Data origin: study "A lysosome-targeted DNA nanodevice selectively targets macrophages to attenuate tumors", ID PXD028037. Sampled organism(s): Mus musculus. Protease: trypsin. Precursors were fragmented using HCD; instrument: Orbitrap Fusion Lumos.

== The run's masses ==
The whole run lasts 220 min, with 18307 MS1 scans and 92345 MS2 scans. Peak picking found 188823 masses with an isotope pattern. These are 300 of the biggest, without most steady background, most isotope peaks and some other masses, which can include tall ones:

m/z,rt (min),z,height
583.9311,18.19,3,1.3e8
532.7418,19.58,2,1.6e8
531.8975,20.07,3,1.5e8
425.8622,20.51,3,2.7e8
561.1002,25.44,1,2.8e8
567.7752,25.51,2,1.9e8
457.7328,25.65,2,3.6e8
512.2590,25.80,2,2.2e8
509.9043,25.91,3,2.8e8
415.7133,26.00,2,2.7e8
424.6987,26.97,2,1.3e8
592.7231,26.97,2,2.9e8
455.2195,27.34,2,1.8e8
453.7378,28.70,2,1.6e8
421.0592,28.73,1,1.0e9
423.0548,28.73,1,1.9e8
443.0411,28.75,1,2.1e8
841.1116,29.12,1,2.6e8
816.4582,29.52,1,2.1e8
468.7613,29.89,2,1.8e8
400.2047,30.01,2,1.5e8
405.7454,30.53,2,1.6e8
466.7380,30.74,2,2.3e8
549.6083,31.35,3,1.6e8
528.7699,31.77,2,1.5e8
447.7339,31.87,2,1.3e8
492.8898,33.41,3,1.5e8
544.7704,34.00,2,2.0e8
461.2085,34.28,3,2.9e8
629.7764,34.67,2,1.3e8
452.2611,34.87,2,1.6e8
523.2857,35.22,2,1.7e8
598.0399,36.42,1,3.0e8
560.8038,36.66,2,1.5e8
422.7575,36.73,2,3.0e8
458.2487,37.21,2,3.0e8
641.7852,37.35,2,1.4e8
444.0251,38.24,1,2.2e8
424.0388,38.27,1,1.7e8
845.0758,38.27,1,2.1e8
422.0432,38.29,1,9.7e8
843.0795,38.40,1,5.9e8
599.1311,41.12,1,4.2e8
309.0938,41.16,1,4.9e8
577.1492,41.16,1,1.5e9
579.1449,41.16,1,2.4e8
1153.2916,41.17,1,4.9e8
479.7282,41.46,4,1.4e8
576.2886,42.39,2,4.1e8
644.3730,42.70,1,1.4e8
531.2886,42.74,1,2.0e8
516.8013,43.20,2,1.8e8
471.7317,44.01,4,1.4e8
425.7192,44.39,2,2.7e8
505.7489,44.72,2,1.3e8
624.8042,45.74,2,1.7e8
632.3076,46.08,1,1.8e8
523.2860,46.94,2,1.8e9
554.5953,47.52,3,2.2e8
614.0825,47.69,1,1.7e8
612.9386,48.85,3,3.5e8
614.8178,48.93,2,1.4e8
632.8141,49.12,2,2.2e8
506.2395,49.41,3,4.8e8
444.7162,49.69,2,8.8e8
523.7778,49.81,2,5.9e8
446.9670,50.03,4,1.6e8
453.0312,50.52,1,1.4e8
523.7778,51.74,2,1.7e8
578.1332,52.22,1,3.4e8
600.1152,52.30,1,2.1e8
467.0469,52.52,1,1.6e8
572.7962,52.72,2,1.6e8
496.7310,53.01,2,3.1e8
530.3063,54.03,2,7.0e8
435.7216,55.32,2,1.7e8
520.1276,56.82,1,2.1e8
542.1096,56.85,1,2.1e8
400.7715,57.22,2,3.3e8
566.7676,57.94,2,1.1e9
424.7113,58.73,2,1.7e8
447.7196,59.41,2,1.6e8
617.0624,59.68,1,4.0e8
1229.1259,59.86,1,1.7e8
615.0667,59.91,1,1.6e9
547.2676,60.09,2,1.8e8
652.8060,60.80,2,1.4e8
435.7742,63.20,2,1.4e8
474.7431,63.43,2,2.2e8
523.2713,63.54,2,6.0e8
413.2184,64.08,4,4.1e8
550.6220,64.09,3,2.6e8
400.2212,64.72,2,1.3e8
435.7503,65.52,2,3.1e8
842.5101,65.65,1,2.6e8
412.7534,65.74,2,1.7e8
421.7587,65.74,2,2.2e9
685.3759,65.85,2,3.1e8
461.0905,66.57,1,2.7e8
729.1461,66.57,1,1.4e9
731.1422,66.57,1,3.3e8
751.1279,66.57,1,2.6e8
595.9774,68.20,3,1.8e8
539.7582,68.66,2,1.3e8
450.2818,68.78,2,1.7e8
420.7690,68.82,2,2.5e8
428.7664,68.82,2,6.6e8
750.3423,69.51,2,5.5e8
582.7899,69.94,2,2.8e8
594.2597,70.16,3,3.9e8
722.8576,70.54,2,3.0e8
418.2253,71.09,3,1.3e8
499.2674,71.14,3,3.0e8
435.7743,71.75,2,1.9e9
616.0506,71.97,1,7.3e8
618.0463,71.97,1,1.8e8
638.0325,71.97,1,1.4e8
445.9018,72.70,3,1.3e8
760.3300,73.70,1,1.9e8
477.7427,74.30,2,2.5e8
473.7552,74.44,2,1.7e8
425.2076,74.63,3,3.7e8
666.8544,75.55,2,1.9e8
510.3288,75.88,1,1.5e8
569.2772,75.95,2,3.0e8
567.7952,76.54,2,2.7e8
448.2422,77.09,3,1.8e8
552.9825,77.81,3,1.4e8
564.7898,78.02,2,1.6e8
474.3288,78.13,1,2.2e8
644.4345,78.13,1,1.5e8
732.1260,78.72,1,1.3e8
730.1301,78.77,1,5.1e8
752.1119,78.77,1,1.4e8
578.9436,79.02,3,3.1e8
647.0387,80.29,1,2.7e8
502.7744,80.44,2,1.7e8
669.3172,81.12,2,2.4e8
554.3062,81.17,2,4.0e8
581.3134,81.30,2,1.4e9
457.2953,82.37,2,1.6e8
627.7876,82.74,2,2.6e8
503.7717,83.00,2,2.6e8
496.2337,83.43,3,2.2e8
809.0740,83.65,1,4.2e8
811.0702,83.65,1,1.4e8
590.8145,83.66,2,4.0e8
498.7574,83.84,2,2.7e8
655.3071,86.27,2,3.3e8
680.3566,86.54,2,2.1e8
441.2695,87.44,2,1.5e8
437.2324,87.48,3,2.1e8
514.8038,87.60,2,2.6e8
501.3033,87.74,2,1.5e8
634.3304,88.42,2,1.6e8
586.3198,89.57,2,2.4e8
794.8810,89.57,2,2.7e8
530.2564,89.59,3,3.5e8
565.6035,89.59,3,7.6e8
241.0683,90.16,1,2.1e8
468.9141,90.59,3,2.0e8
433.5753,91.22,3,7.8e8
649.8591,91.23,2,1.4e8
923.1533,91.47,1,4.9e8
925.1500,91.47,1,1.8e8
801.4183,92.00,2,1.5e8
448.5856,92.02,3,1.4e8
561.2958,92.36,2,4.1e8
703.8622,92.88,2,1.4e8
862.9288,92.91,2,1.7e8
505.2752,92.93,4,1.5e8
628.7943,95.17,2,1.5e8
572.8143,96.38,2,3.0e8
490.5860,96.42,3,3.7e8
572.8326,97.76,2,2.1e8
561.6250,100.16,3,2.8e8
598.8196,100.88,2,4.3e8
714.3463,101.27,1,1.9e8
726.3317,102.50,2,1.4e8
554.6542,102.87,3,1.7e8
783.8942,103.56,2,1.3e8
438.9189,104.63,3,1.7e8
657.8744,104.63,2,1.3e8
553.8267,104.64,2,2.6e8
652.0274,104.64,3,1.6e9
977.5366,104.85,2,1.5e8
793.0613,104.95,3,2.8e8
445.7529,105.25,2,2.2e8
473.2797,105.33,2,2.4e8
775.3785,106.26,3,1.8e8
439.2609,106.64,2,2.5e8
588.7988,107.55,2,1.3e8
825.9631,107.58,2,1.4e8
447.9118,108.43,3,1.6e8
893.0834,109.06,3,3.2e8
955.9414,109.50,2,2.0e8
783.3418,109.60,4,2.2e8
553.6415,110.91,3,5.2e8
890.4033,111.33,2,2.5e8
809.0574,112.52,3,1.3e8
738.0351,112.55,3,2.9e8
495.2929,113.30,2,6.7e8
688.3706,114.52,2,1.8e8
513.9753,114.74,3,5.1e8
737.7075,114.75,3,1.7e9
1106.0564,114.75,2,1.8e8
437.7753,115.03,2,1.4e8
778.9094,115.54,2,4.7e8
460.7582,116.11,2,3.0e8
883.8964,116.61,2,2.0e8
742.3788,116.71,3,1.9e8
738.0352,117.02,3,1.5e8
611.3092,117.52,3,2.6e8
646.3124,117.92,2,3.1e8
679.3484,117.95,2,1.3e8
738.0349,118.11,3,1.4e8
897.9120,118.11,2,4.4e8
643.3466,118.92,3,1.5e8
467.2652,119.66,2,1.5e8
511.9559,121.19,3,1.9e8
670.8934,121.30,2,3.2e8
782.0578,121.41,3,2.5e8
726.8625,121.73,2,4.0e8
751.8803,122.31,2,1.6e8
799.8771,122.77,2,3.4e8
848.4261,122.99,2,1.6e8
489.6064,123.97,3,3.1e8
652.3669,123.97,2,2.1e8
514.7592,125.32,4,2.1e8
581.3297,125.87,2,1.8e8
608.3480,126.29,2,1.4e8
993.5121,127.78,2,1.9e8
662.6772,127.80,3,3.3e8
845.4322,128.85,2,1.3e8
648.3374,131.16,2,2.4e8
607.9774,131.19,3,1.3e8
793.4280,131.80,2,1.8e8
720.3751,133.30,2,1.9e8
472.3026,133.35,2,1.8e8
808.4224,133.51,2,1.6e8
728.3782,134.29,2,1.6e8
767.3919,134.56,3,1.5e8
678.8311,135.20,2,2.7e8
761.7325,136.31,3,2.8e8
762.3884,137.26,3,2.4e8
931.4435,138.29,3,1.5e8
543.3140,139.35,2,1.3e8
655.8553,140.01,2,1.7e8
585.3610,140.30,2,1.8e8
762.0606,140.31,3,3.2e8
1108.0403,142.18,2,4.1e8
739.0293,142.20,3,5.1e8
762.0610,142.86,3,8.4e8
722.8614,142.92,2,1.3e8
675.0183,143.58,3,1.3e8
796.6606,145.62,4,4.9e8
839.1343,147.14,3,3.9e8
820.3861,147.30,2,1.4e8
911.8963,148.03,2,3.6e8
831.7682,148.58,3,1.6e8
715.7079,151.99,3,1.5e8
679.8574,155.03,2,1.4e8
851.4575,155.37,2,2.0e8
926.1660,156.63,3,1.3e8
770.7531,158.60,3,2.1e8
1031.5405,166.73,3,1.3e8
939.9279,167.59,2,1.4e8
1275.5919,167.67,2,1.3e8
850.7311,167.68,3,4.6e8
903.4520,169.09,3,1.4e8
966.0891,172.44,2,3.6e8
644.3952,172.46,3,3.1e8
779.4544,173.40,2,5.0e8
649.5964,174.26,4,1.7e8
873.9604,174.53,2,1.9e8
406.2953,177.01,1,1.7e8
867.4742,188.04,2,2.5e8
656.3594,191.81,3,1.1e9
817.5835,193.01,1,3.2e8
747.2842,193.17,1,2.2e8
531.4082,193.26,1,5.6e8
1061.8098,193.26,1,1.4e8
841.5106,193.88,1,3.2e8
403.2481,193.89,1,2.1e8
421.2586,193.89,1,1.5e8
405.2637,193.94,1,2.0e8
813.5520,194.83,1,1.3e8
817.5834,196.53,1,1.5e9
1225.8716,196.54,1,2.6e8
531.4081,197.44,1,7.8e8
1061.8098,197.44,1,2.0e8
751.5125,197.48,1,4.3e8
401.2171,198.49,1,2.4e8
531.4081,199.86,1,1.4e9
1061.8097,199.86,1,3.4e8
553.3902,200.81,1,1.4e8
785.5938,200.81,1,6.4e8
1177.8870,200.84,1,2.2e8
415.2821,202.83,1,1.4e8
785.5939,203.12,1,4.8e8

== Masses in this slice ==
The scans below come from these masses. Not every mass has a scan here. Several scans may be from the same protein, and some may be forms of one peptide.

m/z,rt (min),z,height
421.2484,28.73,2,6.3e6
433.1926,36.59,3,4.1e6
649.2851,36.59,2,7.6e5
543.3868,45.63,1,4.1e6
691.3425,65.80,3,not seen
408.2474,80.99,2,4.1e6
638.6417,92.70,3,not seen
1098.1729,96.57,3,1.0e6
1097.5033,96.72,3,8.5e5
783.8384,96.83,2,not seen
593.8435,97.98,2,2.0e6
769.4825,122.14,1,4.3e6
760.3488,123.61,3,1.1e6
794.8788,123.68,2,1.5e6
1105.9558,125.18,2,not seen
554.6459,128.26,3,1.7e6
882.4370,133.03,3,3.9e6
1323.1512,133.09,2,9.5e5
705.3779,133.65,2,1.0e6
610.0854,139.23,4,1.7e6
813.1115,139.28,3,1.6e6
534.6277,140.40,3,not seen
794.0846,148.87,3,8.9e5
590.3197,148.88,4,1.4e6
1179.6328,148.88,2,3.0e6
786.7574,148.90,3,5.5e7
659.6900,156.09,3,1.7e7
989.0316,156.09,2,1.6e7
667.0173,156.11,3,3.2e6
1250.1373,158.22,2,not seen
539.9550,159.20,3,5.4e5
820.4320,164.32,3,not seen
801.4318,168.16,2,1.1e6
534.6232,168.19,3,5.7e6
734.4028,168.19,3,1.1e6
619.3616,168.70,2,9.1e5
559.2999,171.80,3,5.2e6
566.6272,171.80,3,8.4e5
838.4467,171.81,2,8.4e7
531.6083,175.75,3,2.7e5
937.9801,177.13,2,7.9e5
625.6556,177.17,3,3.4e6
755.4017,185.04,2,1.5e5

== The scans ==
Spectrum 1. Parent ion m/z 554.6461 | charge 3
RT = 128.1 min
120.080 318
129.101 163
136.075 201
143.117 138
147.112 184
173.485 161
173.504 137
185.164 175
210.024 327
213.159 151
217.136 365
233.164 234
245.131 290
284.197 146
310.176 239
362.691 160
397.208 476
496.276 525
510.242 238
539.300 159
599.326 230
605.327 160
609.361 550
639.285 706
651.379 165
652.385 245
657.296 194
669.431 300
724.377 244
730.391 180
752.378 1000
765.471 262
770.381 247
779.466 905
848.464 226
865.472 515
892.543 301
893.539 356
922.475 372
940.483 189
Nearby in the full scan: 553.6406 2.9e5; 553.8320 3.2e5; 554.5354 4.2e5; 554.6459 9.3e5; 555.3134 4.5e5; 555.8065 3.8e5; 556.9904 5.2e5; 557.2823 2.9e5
Top candidate: EGANREILGIIVSYK - 99%
Protein: Beta-arrestin-1 (Arrb1, Q8BWG8)
Ion assignments:
  779.47 y7
  639.29 b6-H2O
  609.36 y5
  496.28 y4
  397.21 y3
  922.48 b9-H2O
  892.54 y8
  770.38 b7
  310.18 y2
  510.24 b5-H2O
  136.08 Imm-Y
  657.30 b6
  940.48 b9
  147.11 y1
  185.16 int IV-CO
  129.10 y1-H2O
  213.16 int IV
  284.20 int ILG

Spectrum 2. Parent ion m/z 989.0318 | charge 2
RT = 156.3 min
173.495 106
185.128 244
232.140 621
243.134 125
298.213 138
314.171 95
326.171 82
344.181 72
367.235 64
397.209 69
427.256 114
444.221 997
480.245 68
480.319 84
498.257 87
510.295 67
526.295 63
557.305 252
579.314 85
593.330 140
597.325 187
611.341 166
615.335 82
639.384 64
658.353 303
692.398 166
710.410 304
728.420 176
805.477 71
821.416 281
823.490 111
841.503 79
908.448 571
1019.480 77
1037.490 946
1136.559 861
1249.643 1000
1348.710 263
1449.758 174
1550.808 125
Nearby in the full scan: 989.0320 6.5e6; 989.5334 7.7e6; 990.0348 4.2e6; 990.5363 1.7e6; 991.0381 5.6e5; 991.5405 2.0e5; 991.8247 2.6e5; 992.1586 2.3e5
Top candidate: LALETTVLVESYTLPDGR - 99%
Protein: Actin-related protein 2 (Actr2, P61161)
Ion assignments:
  1249.64 y11
  444.22 y4
  1037.49 y9
  1136.56 y10
  232.14 y2
  908.45 y8
  710.41 b7-H2O
  658.35 y6
  821.42 y7
  1348.71 y12
  557.31 y5
  185.13 b2
  728.42 b7
  1449.76 y13
  611.34 b6-H2O
  298.21 b3
  243.13 int LE
  1550.81 y14
  427.26 b4
  823.49 b8-H2O
  314.17 int ALE
  326.17 int LPD
  841.50 b8
  1019.48 y9-H2O
  344.18 int LET
  510.30 b5-H2O

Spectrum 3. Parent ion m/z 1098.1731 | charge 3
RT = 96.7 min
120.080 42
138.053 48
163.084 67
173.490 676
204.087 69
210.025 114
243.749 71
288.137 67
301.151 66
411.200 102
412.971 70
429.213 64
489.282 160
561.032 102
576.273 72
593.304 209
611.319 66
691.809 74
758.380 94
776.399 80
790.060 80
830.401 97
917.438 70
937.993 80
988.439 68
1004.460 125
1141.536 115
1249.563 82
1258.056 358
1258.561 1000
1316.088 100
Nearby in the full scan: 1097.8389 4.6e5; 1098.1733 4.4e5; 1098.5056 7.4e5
Top candidate: AAQSAFSIPSAGGGGGPYGSQDSVHSSPEDSVGAR with an M+2 precursor - 60% / something else - 40%
Protein: E3 ubiquitin-protein ligase ZNRF2 (Znrf2, Q71FD5), if the peptide is right
Ion assignments:
  1258.56 y27++ iso1
  1258.06 y27++
  489.28 y5
  1004.46 y10
  1141.54 y11
  411.20 b5-H2O
  830.40 y8
  758.38 b8-H2O
  1249.56 y27-NH3++
  776.40 b8
  576.27 b6
  917.44 y9
  429.21 b5
  120.08 Imm-F

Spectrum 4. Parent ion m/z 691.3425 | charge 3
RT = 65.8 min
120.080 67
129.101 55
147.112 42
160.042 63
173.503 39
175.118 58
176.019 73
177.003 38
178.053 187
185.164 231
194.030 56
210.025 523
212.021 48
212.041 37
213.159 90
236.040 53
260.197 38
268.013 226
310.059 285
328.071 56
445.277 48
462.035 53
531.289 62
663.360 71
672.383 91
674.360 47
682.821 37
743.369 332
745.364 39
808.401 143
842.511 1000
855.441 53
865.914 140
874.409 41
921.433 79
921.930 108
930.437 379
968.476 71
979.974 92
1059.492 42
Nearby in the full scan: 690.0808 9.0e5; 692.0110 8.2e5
Top candidate: IVEN(+0.98)GQERVEVEEDGQLK - 85% / something else - 15%
Protein: DnaJ homolog subfamily B member 6 (Dnajb6, O54946)
Ion assignments:
  930.44 y16++
  185.16 a2
  808.40 y14++
  865.91 y15++
  921.93 y16-NH3++
  979.97 y17++
  213.16 b2
  921.43 y16-H2O++
  129.10 y1-H2O
  445.28 y4
  147.11 y1
  260.20 y2

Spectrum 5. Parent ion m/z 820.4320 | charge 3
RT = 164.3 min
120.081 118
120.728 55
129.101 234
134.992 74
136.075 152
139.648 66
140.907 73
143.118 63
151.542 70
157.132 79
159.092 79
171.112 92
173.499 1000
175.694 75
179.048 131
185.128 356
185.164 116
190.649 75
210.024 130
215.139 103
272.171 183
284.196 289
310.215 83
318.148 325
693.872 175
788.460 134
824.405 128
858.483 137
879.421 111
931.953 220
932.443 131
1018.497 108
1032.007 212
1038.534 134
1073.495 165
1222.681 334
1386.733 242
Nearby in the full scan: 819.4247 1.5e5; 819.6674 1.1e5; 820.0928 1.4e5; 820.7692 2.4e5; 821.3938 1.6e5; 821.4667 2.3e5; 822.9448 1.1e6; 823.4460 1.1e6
Top candidate: IAVLSLSEMEPQELELELC(+57.02)KK - 90%
Protein: Phosphatidylinositide phosphatase SAC2 (Inpp5f, Q8CDA1)
Ion assignments:
  185.13 b2
  284.20 b3
  1386.73 y11
  129.10 y1-H2O
  931.95 y15++
  1032.01 y17++
  693.87 y11++
  879.42 y14-H2O++
  157.13 a2

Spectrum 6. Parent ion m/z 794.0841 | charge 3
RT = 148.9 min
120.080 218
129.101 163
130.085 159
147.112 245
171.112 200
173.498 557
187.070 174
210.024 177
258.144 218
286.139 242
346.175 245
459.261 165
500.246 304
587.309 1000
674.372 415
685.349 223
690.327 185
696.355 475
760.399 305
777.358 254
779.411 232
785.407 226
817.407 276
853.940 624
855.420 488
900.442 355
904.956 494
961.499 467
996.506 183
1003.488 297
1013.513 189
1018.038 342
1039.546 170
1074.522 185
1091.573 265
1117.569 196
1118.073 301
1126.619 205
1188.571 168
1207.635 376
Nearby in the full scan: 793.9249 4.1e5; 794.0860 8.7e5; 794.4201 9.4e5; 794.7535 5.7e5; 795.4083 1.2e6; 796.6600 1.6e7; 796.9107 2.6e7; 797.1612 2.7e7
Top candidate: TPFLLVGTQIDLRDDPSTIEK and a sodium ion in place of a proton (+21.982 Da), position not fixed by the fragments - 40% / something else - 60%
Protein: Cell division control protein 42 homolog (Cdc42, P60766), if the peptide is right
Ion assignments:
  587.31 y10++
  853.94 b15++
  904.96 y16++
  855.42 y15++
  961.50 y17++
  674.37 y6
  1207.64 b11
  1018.04 y18++
  760.40 y20+++
  500.25 int LRDD
  1118.07 b20++ iso1
  1091.57 y19++
  346.18 b3
  147.11 y1
  286.14 int PST
  120.08 Imm-F
  258.14 y2-H2O
  171.11 a2
  1117.57 b20++
  996.51 b18++
  459.26 b4
  129.10 y1-H2O
  130.09 y1-NH3

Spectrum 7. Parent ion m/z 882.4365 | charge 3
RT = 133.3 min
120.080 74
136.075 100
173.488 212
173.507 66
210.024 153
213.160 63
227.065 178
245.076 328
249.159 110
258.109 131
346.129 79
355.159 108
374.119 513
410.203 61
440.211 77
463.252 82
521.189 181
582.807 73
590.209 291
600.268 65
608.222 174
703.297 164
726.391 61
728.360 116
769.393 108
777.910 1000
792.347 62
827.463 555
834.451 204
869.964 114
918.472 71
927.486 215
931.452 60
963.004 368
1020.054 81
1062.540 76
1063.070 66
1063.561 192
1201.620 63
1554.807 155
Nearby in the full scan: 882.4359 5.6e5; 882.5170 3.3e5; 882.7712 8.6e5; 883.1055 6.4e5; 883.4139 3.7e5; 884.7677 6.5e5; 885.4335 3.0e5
Top candidate: (+42.01)-SDEFSLADALPEQSSAKPPAVTNTK - 90%
Protein: MAPK-interacting and spindle-stabilizing protein-like (Mapk1ip1l, Q8BH93)
Ion assignments:
  777.91 y15++
  827.46 y8
  374.12 b3
  963.00 y19++
  245.08 b2
  590.21 b5-H2O
  927.49 y18++
  834.45 y16++
  521.19 b4
  227.07 b2-H2O
  608.22 b5
  703.30 b6-H2O
  1554.81 y15
  258.11 int EQ
  869.96 y17++
  769.39 y15-NH3++
  355.16 int PEQ
  463.25 y4
  346.13 a3
  120.08 Imm-F
  918.47 y18-H2O++
  1063.07 y21++
  792.35 b7

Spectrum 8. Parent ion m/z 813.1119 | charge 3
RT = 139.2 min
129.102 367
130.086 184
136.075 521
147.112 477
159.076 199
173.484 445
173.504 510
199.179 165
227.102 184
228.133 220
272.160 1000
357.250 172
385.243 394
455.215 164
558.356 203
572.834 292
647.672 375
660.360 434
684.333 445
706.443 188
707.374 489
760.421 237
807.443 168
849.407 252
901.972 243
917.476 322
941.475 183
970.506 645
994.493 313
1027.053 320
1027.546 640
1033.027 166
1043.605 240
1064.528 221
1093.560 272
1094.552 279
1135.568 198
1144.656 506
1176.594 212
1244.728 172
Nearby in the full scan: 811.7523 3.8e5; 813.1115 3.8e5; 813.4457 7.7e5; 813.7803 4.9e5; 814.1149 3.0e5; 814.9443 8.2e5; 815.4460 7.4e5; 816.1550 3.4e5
Top candidate: SALILHDDEVTVTEDKINALIK - 99%
Protein: Large ribosomal subunit protein P1 (Rplp1, P47955)
Ion assignments:
  272.16 b3
  970.51 y17++
  1027.55 y18++ iso1
  1144.66 y10
  147.11 y1
  385.24 b4
  129.10 y1-H2O
  1027.05 y18++
  994.49 b9
  572.83 y10++
  1093.56 b10
  901.97 y16++
  1043.61 y9
  760.42 y20+++
  228.13 int IN
  1176.59 b11-H2O
  558.36 y5
  159.08 b2
  130.09 y1-NH3
  357.25 a4
  807.44 precursor-NH3+++
  1033.03 b19++

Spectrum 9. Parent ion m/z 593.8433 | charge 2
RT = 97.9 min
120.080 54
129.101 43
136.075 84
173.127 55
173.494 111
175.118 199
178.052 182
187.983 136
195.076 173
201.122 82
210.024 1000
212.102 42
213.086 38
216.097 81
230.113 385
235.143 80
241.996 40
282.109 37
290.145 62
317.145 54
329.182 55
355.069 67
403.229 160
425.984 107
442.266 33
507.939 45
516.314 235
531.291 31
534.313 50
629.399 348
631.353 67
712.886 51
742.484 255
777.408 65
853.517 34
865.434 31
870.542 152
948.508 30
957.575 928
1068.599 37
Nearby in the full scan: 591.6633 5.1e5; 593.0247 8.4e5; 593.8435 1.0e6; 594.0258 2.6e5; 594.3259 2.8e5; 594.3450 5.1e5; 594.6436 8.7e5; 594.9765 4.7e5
Top candidate: TQSQLLIIDR - 99%
Protein: Syntaxin-binding protein 3 (Stxbp3, Q60770)
Ion assignments:
  957.58 y8
  230.11 b2
  629.40 y5
  742.48 y6
  516.31 y4
  175.12 y1
  403.23 y3
  870.54 y7
  216.10 int QS
  290.15 y2
  329.18 int SQL
  317.15 b3
  534.31 y9-H2O++
  212.10 b2-H2O
  213.09 b2-NH3
  1068.60 y9-NH3
  853.52 y7-NH3
  442.27 int SQLL

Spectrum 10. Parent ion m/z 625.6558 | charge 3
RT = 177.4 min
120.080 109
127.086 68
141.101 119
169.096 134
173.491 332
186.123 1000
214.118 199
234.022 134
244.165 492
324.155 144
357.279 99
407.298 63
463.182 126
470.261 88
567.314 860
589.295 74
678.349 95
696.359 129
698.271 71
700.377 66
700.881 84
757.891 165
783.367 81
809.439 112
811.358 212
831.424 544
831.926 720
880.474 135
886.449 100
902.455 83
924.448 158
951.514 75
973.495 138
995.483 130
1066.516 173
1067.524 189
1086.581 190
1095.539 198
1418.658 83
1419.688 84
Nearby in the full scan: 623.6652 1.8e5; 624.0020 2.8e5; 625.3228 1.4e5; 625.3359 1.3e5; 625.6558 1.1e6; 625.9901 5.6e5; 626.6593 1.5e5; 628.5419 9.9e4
Top candidate: NVFDEAILAALEPPEPK and a sodium ion in place of a proton (+21.982 Da), position not fixed by the fragments - 90%
Protein: Cell division control protein 42 homolog (Cdc42, P60766)
Ion assignments:
  186.12 a2
  567.31 y5
  831.93 y15++ iso1
  831.42 y15++
  244.17 y2
  811.36 b7
  214.12 b2
  1067.52 b10 iso1
  1066.52 b10
  757.89 y14++
  924.45 b8
  324.16 int EPP
  880.47 y8
  995.48 b9
  696.36 y6
  809.44 y7
  120.08 Imm-F
  678.35 y6-H2O
  470.26 y4
  700.88 y13++ iso1
  783.37 a7
  951.51 y9
  698.27 b6
  700.38 y13++

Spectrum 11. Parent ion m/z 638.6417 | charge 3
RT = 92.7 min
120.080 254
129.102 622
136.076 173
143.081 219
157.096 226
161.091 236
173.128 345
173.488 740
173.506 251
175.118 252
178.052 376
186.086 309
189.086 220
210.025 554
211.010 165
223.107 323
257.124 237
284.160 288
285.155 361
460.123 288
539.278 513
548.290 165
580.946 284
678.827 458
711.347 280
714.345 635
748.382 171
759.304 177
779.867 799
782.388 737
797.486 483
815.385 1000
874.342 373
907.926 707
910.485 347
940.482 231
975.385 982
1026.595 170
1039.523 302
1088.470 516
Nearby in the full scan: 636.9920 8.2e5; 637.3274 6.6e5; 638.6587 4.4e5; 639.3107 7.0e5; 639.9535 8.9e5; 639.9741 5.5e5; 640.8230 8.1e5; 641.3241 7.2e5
Top candidate: VGQAMASTEEKAYEIMR - 99%
Protein: Dolichyl-diphosphooligosaccharide--protein glycosyltransferase subunit STT3A (Stt3a, P46978)
Ion assignments:
  815.39 y14++
  779.87 y13++
  782.39 y6
  907.93 y16++
  714.35 y12++
  129.10 a2
  678.83 y11++
  285.16 b3
  910.49 y7
  186.09 int GQ
  1039.52 y8
  711.35 y5
  175.12 y1
  257.12 int GQA
  161.09 int ST-CO
  157.10 b2
  189.09 int ST
  136.08 Imm-Y
  548.29 y4

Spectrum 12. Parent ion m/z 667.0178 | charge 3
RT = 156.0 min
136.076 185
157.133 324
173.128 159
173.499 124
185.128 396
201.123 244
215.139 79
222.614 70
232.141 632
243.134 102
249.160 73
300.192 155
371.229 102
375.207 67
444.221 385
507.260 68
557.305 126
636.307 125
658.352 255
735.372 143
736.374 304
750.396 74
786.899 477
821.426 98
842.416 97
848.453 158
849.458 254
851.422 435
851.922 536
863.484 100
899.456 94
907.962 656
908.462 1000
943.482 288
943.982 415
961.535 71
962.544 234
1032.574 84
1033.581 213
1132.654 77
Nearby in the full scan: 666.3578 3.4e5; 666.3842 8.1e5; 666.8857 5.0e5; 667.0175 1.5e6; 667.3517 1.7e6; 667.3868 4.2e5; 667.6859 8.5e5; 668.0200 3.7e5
Top candidate: no peptide assigned

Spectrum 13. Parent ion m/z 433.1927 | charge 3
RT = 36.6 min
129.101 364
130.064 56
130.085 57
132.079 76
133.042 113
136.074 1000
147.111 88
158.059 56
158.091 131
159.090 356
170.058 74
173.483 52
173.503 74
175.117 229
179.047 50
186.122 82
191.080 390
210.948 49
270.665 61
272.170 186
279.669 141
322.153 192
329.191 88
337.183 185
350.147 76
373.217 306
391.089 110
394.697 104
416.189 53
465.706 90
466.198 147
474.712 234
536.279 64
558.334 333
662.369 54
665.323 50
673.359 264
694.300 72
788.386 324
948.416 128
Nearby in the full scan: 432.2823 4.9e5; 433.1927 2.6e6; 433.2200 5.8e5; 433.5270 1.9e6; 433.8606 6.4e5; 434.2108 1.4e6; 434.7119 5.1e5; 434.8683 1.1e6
Top candidate: WYMQDSNPTR - 90%
Protein: Zinc finger homeobox protein 2 (Zfhx2, Q2MHN3)
Ion assignments:
  136.07 Imm-Y
  159.09 Imm-W
  373.22 y3
  474.71 y8++
  175.12 y1
  322.15 a2
  466.20 y8-NH3++
  158.09 y1-NH3
  948.42 y8
  465.71 y8-H2O++
  350.15 b2

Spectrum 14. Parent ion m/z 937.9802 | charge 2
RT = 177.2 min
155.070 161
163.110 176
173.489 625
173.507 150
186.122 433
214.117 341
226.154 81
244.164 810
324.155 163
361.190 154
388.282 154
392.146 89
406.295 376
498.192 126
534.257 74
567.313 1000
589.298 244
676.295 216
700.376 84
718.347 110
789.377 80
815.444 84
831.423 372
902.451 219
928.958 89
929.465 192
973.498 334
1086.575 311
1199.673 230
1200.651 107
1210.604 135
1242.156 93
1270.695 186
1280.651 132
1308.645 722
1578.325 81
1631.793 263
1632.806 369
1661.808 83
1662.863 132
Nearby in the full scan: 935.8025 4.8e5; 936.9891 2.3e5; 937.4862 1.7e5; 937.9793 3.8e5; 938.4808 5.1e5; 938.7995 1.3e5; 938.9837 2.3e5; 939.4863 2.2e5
The same neutral mass as scan 10, at another charge and at about the same time. A modification may sit on another residue here, which would move the fragments between the two sites. Shared peaks include scan 10's b2, y2, y5 and y13++.
Top candidate: NVFDEAILAALEPPEPK + a sodium ion in place of a proton (+21.982 Da) (site open) - 90%
Protein: Cell division control protein 42 homolog (Cdc42, P60766)
Ion assignments:
  567.31 y5
  244.16 y2
  1308.65 b12
  186.12 a2
  831.42 y7
  1632.81 b15 iso1
  214.12 b2
  973.50 b9
  1086.58 y10
  1631.79 b15
  1199.67 y11
  902.45 b8
  676.30 b6
  929.47 precursor-NH3++
  1270.70 y12
  324.16 int PPE
  361.19 b3
  1280.65 a12
  718.35 y6
  392.15 int FDE
  928.96 precursor-H2O++
  700.38 y13++
  1661.81 y15
  226.15 y2-H2O
  789.38 b7

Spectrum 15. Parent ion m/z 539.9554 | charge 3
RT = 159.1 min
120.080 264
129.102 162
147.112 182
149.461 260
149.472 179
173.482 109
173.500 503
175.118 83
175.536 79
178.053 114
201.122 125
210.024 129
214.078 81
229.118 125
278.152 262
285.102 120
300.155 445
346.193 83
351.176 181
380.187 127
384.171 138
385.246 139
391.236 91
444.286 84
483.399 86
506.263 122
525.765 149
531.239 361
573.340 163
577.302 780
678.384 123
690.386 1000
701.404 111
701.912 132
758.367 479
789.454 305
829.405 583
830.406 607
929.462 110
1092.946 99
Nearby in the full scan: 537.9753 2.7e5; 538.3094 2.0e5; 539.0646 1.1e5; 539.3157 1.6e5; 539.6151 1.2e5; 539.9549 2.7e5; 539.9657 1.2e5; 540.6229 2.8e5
Top candidate: HM(+15.99)VFLGGAVLADIMK - 99%
Protein: Actin-related protein 2 (Actr2, P61161)
Ion assignments:
  690.39 y6
  577.30 y5
  830.41 b8 iso1
  829.41 b8
  758.37 b7
  300.16 int LAD
  531.24 b4
  789.45 y7
  120.08 Imm-F
  278.15 y2
  147.11 y1
  351.18 b6++
  129.10 y1-H2O
  384.17 b3
  201.12 int DI-CO
  229.12 int DI
  506.26 y4
  285.10 b2
  391.24 y3

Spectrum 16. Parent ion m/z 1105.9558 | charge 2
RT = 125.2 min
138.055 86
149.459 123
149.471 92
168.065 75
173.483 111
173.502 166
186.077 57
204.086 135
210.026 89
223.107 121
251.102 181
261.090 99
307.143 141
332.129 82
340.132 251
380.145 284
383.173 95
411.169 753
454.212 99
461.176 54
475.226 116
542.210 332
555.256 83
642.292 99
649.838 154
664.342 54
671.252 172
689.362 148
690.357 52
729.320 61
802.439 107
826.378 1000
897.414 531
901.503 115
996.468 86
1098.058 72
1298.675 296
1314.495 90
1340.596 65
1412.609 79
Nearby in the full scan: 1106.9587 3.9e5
Top candidate: C(+39.99)PVAMEEADDNVAPSSTFC(+57.02)K - 70% / something else - 30%
Protein: Beta-arrestin-1 (Arrb1, Q8BWG8), if the peptide is right
Ion assignments:
  826.38 y7
  411.17 b4
  897.41 y8
  542.21 b5
  340.13 b3
  671.25 b6
  307.14 y2
  261.09 int ME
  454.21 y3
  642.29 y5
  383.17 a4
  1314.50 b12
  555.26 y4
  332.13 int AME
  729.32 y6

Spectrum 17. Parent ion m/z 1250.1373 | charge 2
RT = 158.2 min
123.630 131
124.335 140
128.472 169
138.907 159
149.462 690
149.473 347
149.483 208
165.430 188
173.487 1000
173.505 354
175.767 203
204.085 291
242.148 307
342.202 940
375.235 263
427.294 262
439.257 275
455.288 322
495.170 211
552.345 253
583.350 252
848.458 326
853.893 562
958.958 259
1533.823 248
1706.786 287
Top candidate: LDIIQPLPETC(+57.02)EEISSDALTVR - 90%
Protein: Vacuolar protein sorting-associated protein 41 homolog (Vps41, Q5KU39)
Ion assignments:
  342.20 b3
  853.89 y15++
  848.46 y8
  455.29 b4
  1706.79 y15
  375.24 y3
  427.29 a4
  958.96 y17++
  583.35 b5

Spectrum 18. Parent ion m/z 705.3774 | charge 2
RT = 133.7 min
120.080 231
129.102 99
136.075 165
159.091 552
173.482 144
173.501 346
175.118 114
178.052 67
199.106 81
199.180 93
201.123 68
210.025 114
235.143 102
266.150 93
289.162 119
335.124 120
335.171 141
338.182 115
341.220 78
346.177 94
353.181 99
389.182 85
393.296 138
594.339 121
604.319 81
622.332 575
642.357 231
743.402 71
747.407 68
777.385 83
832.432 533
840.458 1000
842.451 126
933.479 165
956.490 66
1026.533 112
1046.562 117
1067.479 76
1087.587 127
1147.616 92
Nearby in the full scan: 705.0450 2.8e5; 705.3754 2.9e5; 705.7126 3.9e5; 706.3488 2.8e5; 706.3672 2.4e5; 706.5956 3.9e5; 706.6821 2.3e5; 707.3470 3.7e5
Top candidate: VYTLTPFLAN(+0.98)NR - 80% / VYTLTPFLANN(+0.98)R - 10%
Protein: Beta-arrestin-1 (Arrb1, Q8BWG8)
Ion assignments under the best match:
  832.43 y7
  120.08 Imm-F
  136.08 Imm-Y
  933.48 y8
  289.16 y2
  1046.56 y9
  175.12 y1
  235.14 a2
  346.18 b3-H2O
  1147.62 y10

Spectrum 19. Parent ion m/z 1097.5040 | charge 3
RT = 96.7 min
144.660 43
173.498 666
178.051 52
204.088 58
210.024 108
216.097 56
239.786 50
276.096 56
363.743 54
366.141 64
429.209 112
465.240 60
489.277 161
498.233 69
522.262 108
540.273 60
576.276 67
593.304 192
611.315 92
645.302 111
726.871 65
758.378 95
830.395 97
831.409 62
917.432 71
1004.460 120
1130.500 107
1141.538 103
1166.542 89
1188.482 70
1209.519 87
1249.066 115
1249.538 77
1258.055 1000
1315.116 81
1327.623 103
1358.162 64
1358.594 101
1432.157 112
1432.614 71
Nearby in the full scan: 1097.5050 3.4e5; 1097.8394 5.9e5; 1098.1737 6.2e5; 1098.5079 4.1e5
Top candidate: AAQSAFSIPSAGGGGGPYGSQDSVHSSPEDSVGAR - 90%
Protein: E3 ubiquitin-protein ligase ZNRF2 (Znrf2, Q71FD5)
Ion assignments:
  1258.06 y27++
  489.28 y5
  1004.46 y10
  429.21 b5
  645.30 b7-H2O
  1130.50 y24++
  1327.62 y13
  830.40 y8
  758.38 b8-H2O
  1209.52 y26++
  1249.54 y27-NH3++
  917.43 y9
  576.28 b6
  216.10 int QS

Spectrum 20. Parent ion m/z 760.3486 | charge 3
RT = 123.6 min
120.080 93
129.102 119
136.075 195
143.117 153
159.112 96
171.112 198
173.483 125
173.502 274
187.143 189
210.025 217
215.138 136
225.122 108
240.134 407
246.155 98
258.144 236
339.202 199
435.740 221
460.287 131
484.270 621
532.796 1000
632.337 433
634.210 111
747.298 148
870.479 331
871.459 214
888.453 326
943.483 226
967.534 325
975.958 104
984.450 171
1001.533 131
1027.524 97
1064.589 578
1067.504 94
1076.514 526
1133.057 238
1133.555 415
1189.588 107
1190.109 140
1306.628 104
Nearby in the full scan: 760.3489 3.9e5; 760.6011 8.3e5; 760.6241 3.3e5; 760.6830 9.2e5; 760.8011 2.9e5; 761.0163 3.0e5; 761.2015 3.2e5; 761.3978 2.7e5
Top candidate: DTGEC(+57.02)AIC(+57.02)LEELQQGDTIAR - 90%
Protein: E3 ubiquitin-protein ligase ZNRF2 (Znrf2, Q71FD5)
Ion assignments:
  632.34 y6
  888.45 y8
  747.30 b7
  460.29 y4
  1001.53 y9
  634.21 b6
  246.16 y2

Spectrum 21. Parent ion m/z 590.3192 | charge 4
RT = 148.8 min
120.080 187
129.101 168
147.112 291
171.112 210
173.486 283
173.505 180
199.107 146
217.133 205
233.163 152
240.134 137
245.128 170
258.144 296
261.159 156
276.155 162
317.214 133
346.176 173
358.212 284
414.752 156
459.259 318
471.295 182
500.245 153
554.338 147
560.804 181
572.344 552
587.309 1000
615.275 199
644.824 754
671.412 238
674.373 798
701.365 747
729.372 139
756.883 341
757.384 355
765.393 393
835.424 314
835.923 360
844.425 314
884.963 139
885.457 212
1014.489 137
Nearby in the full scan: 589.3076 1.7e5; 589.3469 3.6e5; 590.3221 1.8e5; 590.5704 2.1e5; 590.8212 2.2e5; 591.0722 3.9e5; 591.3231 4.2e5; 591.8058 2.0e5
Top candidate: TPFLLVGTQIDLRDDPSTIEK - 99%
Protein: Cell division control protein 42 homolog (Cdc42, P60766)
Ion assignments:
  587.31 y10++
  674.37 y6
  644.82 y11++
  701.37 y12++
  572.34 b5
  765.39 y13++
  835.92 y15-NH3++
  757.38 y13-NH3++ iso1
  756.88 y13-NH3++
  459.26 b4
  835.42 y15-H2O++
  844.43 y15++
  258.14 y2-H2O
  147.11 y1
  358.21 int PFL
  671.41 b6
  885.46 y16-NH3++
  171.11 a2
  217.13 int PF-CO
  120.08 Imm-F
  471.30 int PFLL
  346.18 b3
  245.13 int PF
  129.10 y1-H2O
  276.16 y2
  261.16 int FL
  500.25 int DLRD
  233.16 int FL-CO
  554.34 b5-H2O
  199.11 b2
  884.96 y16-H2O++

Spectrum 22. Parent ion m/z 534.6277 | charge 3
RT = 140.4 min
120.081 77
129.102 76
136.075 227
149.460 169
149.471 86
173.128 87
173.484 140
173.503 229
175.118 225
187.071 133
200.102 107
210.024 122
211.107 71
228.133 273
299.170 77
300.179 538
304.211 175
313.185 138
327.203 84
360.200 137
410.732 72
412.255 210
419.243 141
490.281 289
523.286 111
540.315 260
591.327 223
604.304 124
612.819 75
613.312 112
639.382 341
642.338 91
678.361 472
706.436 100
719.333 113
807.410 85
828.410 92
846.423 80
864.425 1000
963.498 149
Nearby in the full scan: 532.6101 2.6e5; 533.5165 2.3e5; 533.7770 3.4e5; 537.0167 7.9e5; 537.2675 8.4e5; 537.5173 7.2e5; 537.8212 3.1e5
Top candidate: VQIAQVVGESTAMLR - 99%
Protein: 7-methylguanosine phosphate-specific 5'-nucleotidase (Nt5c3b, Q3UFY7)
Ion assignments:
  864.43 y8
  678.36 y6
  639.38 b6
  490.28 y4
  228.13 b2
  540.32 b5
  175.12 y1
  591.33 y5
  412.26 b4
  963.50 y9
  419.24 y3
  313.19 int QIA
  187.07 int GE
  523.29 b5-NH3
  200.10 int AQ
  807.41 y7
  327.20 int QVV
  299.17 int AQV
  211.11 b2-NH3

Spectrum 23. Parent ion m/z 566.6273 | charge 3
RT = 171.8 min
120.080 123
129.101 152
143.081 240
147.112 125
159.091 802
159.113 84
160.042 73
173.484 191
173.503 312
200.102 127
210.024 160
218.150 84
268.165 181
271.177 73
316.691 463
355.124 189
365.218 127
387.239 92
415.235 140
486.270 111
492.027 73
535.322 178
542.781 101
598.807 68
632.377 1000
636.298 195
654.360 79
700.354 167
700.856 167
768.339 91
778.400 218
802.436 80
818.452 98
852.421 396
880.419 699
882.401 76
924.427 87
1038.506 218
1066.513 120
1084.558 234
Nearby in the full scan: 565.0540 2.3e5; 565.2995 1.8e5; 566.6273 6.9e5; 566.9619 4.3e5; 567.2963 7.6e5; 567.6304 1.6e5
Top candidate: AAGVSVEPFWPGLFAK plus a sodium ion in place of a proton (+21.982 Da), site not determined - 90%
Protein: Large ribosomal subunit protein P1 (Rplp1, P47955)
Ion assignments:
  632.38 y6
  159.09 Imm-W
  880.42 b9
  316.69 y6++
  852.42 a9
  143.08 b2
  778.40 y14++
  1038.51 a10
  636.30 b7
  268.17 y5++
  535.32 y5
  700.86 y12++ iso1
  700.35 y12++
  129.10 y1-H2O
  415.24 int PGLF
  200.10 b3
  365.22 y3
  147.11 y1
  120.08 Imm-F
  1066.51 b10
  486.27 int PGLFA
  818.45 y7
  218.15 y2

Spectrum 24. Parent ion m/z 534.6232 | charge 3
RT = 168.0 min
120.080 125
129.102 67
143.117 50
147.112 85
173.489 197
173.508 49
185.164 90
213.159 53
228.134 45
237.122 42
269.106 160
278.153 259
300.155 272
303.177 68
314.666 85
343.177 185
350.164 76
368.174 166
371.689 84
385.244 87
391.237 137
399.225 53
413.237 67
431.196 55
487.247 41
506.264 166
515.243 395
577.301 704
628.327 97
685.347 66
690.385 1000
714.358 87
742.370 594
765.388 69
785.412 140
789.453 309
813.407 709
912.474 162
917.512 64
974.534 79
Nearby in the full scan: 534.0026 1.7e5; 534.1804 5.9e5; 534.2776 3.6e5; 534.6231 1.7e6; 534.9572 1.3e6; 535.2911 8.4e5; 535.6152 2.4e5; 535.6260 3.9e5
Against scan 15, the neutral mass is about 16.00 Da lighter. Shared peaks include scan 15's y1, y2, y3, y4, y5, y6 and y7. Moved by the same mass, divided by the ion's charge: that scan's b2 to 269.11, b3 to 368.17, b4 to 515.24, b6++ to 343.18, b7 to 742.37.
Top candidate: HMVFLGGAVLADIMK - 99%
Protein: Actin-related protein 2 (Actr2, P61161)
Ion assignments:
  690.39 y6
  813.41 b8
  577.30 y5
  742.37 b7
  515.24 b4
  789.45 y7
  300.16 int LAD
  278.15 y2
  343.18 b6++
  368.17 b3
  506.26 y4
  912.47 b9
  269.11 b2
  785.41 a8
  391.24 y3
  120.08 Imm-F
  628.33 b5
  185.16 int VL-CO
  314.67 b5++
  147.11 y1
  371.69 b7++
  974.53 y10
  350.16 b3-H2O
  413.24 int LADI
  129.10 y1-H2O
  685.35 b6
  917.51 y9
  431.20 int ADIM
  213.16 int VL
  399.23 int VLAD
  228.13 int LGG
  487.25 a4

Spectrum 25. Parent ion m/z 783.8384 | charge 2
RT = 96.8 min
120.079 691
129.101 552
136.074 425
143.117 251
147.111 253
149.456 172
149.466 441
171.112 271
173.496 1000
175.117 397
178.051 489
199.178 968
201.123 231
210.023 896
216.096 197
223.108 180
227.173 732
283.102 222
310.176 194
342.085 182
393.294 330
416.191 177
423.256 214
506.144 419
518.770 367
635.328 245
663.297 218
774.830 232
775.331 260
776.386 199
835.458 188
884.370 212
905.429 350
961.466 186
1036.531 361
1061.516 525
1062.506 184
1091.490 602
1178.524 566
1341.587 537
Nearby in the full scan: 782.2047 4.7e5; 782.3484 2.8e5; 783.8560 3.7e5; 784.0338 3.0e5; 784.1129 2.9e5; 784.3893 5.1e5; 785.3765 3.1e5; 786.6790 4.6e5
Top candidate: no reliable match

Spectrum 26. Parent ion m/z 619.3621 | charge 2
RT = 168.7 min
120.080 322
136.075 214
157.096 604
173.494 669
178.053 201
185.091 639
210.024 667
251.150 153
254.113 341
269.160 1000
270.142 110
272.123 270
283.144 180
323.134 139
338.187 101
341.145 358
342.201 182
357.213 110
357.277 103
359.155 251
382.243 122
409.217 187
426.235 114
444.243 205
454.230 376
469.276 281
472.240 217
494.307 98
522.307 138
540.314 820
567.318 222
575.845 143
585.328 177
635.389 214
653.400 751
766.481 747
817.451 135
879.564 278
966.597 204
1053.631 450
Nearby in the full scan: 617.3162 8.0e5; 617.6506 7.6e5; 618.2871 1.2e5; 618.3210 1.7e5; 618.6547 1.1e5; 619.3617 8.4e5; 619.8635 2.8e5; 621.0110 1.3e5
Top candidate: SPSSLLIASLHL - 99%
Protein: Protein FAM91A1 (Fam91a1, Q3UVG3)
Ion assignments:
  269.16 y2
  540.31 y5
  653.40 y6
  766.48 y7
  185.09 b2
  157.10 a2
  1053.63 y10
  454.23 b5-H2O
  341.15 b4-H2O
  254.11 b3-H2O
  469.28 y4
  879.56 y8
  272.12 b3
  359.16 b4
  567.32 b6-H2O
  472.24 b5
  635.39 y6-H2O
  444.24 a5
  966.60 y9
  409.22 int ASLH
  585.33 b6
  251.15 y2-H2O
  575.85 y11++
  522.31 y5-H2O
  382.24 y3

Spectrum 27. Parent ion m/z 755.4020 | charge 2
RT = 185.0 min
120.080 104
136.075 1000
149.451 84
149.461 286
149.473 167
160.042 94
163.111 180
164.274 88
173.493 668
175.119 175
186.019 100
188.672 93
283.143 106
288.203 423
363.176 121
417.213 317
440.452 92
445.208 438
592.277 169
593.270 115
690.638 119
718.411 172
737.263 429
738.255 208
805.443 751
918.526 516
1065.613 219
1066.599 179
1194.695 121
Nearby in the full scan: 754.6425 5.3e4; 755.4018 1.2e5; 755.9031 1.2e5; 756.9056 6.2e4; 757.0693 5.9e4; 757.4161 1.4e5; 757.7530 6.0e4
Top candidate: (-17.03)-QAVYFLSTTLDLR - 99%
Protein: Protein arginine N-methyltransferase 7 (Prmt7, Q922X9)
Ion assignments:
  136.08 Imm-Y
  805.44 y7
  918.53 y8
  445.21 b4
  288.20 y2
  417.21 a4
  175.12 y1
  718.41 y6
  592.28 b5
  120.08 Imm-F

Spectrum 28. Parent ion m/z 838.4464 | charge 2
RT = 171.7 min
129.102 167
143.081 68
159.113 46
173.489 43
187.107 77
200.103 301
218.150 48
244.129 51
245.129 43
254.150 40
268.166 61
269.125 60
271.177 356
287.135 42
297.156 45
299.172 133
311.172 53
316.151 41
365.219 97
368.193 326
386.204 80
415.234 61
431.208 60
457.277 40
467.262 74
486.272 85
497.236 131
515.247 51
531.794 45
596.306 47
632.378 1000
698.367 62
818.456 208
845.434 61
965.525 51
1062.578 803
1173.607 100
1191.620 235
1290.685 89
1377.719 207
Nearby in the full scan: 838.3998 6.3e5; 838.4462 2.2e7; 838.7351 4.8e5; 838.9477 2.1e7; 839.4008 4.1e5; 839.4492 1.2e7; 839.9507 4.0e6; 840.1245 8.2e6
Against scan 23, this peptide measures about 21.98 Da lighter. Shared peaks include that scan's b2, b3, y2, y3, y6 and y7.
Top candidate: AAGVSVEPFWPGLFAK - 99%
Protein: Large ribosomal subunit protein P1 (Rplp1, P47955)
Ion assignments:
  632.38 y6
  1062.58 y9
  271.18 a4
  368.19 b5-H2O
  200.10 b3
  1191.62 y10
  818.46 y7
  1377.72 y12
  129.10 y1-H2O
  299.17 b4
  1173.61 y10-H2O
  365.22 y3
  1290.69 y11
  486.27 int PGLFA
  386.20 b5
  187.11 int VS
  467.26 b6-H2O
  143.08 b2
  698.37 int PFWPGL
  415.23 int PGLF
  268.17 int PGL
  431.21 int PFW
  965.53 y8
  244.13 int GVS
  218.15 y2
  159.11 int VS-CO
  531.79 y9++
  245.13 int PF
  316.15 int SVE

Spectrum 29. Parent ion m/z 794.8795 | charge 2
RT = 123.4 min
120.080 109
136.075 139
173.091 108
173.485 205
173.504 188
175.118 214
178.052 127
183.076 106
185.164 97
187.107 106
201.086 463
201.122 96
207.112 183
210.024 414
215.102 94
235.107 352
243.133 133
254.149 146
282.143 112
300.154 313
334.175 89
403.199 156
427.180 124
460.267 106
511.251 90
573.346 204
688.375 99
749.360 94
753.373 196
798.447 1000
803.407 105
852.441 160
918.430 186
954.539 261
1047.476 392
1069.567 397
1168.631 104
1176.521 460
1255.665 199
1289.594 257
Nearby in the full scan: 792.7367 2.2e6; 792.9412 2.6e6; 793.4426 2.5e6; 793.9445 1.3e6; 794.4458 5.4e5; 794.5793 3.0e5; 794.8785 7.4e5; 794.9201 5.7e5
Top candidate: EAVLEEDDDLWVR - 99%
Protein: Syntaxin-binding protein 3 (Stxbp3, Q60770)
Ion assignments:
  201.09 b2
  1176.52 y9
  1047.48 y8
  300.15 b3
  1289.59 y10
  175.12 y1
  573.35 y4
  918.43 y7
  282.14 b3-H2O
  173.09 a2
  183.08 b2-H2O
  460.27 y3
  803.41 y6
  688.38 y5
Likely interfering peptide: AYVSVDGVPQGILDR (2+, m/z 794.92): b2 235.11, b3 334.18, y7 798.45, y9 954.54, y10 1069.57, y11 1168.63, y12 1255.67

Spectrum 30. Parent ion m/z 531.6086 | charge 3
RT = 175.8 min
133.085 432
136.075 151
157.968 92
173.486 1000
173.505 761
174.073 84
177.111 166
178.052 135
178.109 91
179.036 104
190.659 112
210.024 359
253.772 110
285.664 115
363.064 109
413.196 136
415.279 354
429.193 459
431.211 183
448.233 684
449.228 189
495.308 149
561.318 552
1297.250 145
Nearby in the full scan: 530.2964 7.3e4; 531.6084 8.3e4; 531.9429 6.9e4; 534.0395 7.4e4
Top candidate: GGLDEALYNVIAMAR - 60% / something else - 40%
Protein: Selenocysteine insertion sequence-binding protein 2-like (Secisbp2l, Q6A098), if the peptide is right
Ion assignments:
  448.23 y4
  561.32 y5
  431.21 y4-NH3
  136.08 Imm-Y

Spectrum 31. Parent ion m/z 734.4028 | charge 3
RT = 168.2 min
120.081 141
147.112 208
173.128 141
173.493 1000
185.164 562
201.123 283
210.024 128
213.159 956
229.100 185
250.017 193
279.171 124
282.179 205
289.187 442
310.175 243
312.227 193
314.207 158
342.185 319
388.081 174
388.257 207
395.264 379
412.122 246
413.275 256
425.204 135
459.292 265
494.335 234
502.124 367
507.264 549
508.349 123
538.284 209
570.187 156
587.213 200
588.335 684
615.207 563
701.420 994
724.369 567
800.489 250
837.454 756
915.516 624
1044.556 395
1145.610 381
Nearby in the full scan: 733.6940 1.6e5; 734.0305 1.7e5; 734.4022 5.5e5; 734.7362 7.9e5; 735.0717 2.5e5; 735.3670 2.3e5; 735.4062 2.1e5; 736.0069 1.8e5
Top candidate: VLVTVLTSDQTEDVLEAVAAK - 99%
Protein: Sorting nexin-17 (Snx17, Q8BVL3)
Ion assignments:
  701.42 y7
  213.16 b2
  588.34 y6
  915.52 y9
  185.16 a2
  289.19 y3
  1044.56 y10
  1145.61 y11
  395.26 b4-H2O
  201.12 y2-NH3
  459.29 y5
  413.28 b4
  800.49 y8
  494.34 b5-H2O
  147.11 y1
  388.26 y4
  312.23 b3
  314.21 int LVT

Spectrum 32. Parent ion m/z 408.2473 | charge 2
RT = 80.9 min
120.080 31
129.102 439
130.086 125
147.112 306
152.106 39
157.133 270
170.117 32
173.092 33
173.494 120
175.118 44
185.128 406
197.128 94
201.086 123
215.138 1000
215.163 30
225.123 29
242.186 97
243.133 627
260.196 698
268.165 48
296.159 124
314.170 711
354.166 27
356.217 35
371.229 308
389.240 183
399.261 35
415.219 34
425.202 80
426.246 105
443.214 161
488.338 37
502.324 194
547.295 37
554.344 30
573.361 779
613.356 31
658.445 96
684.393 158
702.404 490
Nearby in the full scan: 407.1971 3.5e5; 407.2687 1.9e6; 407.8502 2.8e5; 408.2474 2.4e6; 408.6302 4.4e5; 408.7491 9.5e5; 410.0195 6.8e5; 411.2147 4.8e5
Top candidate: LEALELK - 90%
Ion assignments:
  215.14 a2
  573.36 y5
  314.17 b3
  260.20 y2
  243.13 b2
  702.40 y6
  129.10 y1-H2O
  185.13 int AL
  371.23 y3-H2O
  147.11 y1
  157.13 int AL-CO
  502.32 y4
  389.24 y3
  443.21 int EALE
  684.39 y6-H2O
  130.09 y1-NH3
  296.16 b3-H2O
  201.09 int EA
  242.19 y2-H2O
  356.22 int LEL
  173.09 int EA-CO
  225.12 b2-H2O

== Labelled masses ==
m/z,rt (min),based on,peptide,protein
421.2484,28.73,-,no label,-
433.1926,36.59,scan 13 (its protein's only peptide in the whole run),WYMQDSNPTR,Zfhx2 (rests on one peptide)
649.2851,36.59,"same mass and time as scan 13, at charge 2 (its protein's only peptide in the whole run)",WYMQDSNPTR,Zfhx2 (rests on one peptide)
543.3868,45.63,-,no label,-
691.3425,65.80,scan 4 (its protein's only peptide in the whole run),IVEN(+0.98)GQERVEVEEDGQLK,Dnajb6 (rests on one peptide)
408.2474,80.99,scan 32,LEALELK,-
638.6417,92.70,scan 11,VGQAMASTEEKAYEIMR,Stt3a
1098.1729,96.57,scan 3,AAQSAFSIPSAGGGGGPYGSQDSVHSSPEDSVGAR with an M+2 precursor (uncertain),"Znrf2, if the peptide is right"
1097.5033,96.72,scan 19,AAQSAFSIPSAGGGGGPYGSQDSVHSSPEDSVGAR,Znrf2
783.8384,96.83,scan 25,no label,-
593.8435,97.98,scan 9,TQSQLLIIDR,Stxbp3
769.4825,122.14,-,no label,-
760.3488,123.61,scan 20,DTGEC(+57.02)AIC(+57.02)LEELQQGDTIAR,Znrf2
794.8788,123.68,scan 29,EAVLEEDDDLWVR,Stxbp3
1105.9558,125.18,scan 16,C(+39.99)PVAMEEADDNVAPSSTFC(+57.02)K (uncertain),"Arrb1, if the peptide is right"
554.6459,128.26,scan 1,EGANREILGIIVSYK,Arrb1
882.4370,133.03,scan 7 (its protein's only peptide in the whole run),(+42.01)-SDEFSLADALPEQSSAKPPAVTNTK,Mapk1ip1l (rests on one peptide)
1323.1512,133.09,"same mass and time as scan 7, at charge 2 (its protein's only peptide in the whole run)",(+42.01)-SDEFSLADALPEQSSAKPPAVTNTK,Mapk1ip1l (rests on one peptide)
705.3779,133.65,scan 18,VYTLTPFLAN(+0.98)NR (site uncertain),Arrb1
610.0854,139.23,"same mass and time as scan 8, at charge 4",SALILHDDEVTVTEDKINALIK,Rplp1
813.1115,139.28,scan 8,SALILHDDEVTVTEDKINALIK,Rplp1
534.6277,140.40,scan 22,VQIAQVVGESTAMLR,Nt5c3b
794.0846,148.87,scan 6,TPFLLVGTQIDLRDDPSTIEK + a sodium ion in place of a proton (+21.982 Da) (site open) (only a guess),"Cdc42, if the peptide is right"
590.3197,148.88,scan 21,TPFLLVGTQIDLRDDPSTIEK,Cdc42
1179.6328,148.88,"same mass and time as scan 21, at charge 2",TPFLLVGTQIDLRDDPSTIEK,Cdc42
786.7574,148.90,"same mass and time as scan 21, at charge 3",TPFLLVGTQIDLRDDPSTIEK,Cdc42
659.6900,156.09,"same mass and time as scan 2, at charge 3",LALETTVLVESYTLPDGR,Actr2
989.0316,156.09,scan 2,LALETTVLVESYTLPDGR,Actr2
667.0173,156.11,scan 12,no label,-
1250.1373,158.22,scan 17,LDIIQPLPETC(+57.02)EEISSDALTVR,Vps41
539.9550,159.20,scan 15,HM(+15.99)VFLGGAVLADIMK,Actr2
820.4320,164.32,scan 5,IAVLSLSEMEPQELELELC(+57.02)KK,Inpp5f
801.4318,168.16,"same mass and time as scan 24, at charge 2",HMVFLGGAVLADIMK,Actr2
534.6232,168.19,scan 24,HMVFLGGAVLADIMK,Actr2
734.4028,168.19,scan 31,VLVTVLTSDQTEDVLEAVAAK,Snx17
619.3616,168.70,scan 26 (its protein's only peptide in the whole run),SPSSLLIASLHL,Fam91a1 (rests on one peptide)
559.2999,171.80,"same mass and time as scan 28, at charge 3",AAGVSVEPFWPGLFAK,Rplp1
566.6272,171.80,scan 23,"AAGVSVEPFWPGLFAK, carrying a sodium ion in place of a proton (+21.982 Da) at an undetermined site",Rplp1
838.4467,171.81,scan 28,AAGVSVEPFWPGLFAK,Rplp1
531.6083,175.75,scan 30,GGLDEALYNVIAMAR (uncertain),"Secisbp2l, if the peptide is right"
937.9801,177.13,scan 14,"NVFDEAILAALEPPEPK plus a sodium ion in place of a proton (+21.982 Da), site not determined",Cdc42
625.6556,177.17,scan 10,NVFDEAILAALEPPEPK + a sodium ion in place of a proton (+21.982 Da) (site open),Cdc42
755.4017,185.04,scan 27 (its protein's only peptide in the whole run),(-17.03)-QAVYFLSTTLDLR,Prmt7 (rests on one peptide)

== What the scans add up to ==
- Scans 1 and 18: 2 peptides of Beta-arrestin-1 (Arrb1, Q8BWG8). These scans cover residues 271-282 and 308-322 of its 418 residues. Scan 16 may belong here too.
- Scans 2, 15 and 24: 2 peptides of Actin-related protein 2 (Actr2, P61161). These scans cover residues 233-250 and 352-366 of its 394 residues.
- Scans 8, 23 and 28: 2 peptides of Large ribosomal subunit protein P1 (Rplp1, P47955). These scans cover residues 12-49 of its 114 residues.
- Scans 9 and 29: 2 peptides of Syntaxin-binding protein 3 (Stxbp3, Q60770). These scans cover residues 231-240 and 279-291 of its 592 residues.
- Scans 10, 14 and 21: 2 peptides of Cell division control protein 42 homolog (Cdc42, P60766). These scans cover residues 108-128 and 167-183 of its 191 residues. Scan 6 may belong here too.
- Scans 19 and 20: 2 peptides of E3 ubiquitin-protein ligase ZNRF2 (Znrf2, Q71FD5). These scans cover residues 88-122 and 191-210 of its 238 residues. Scan 3 may belong here too.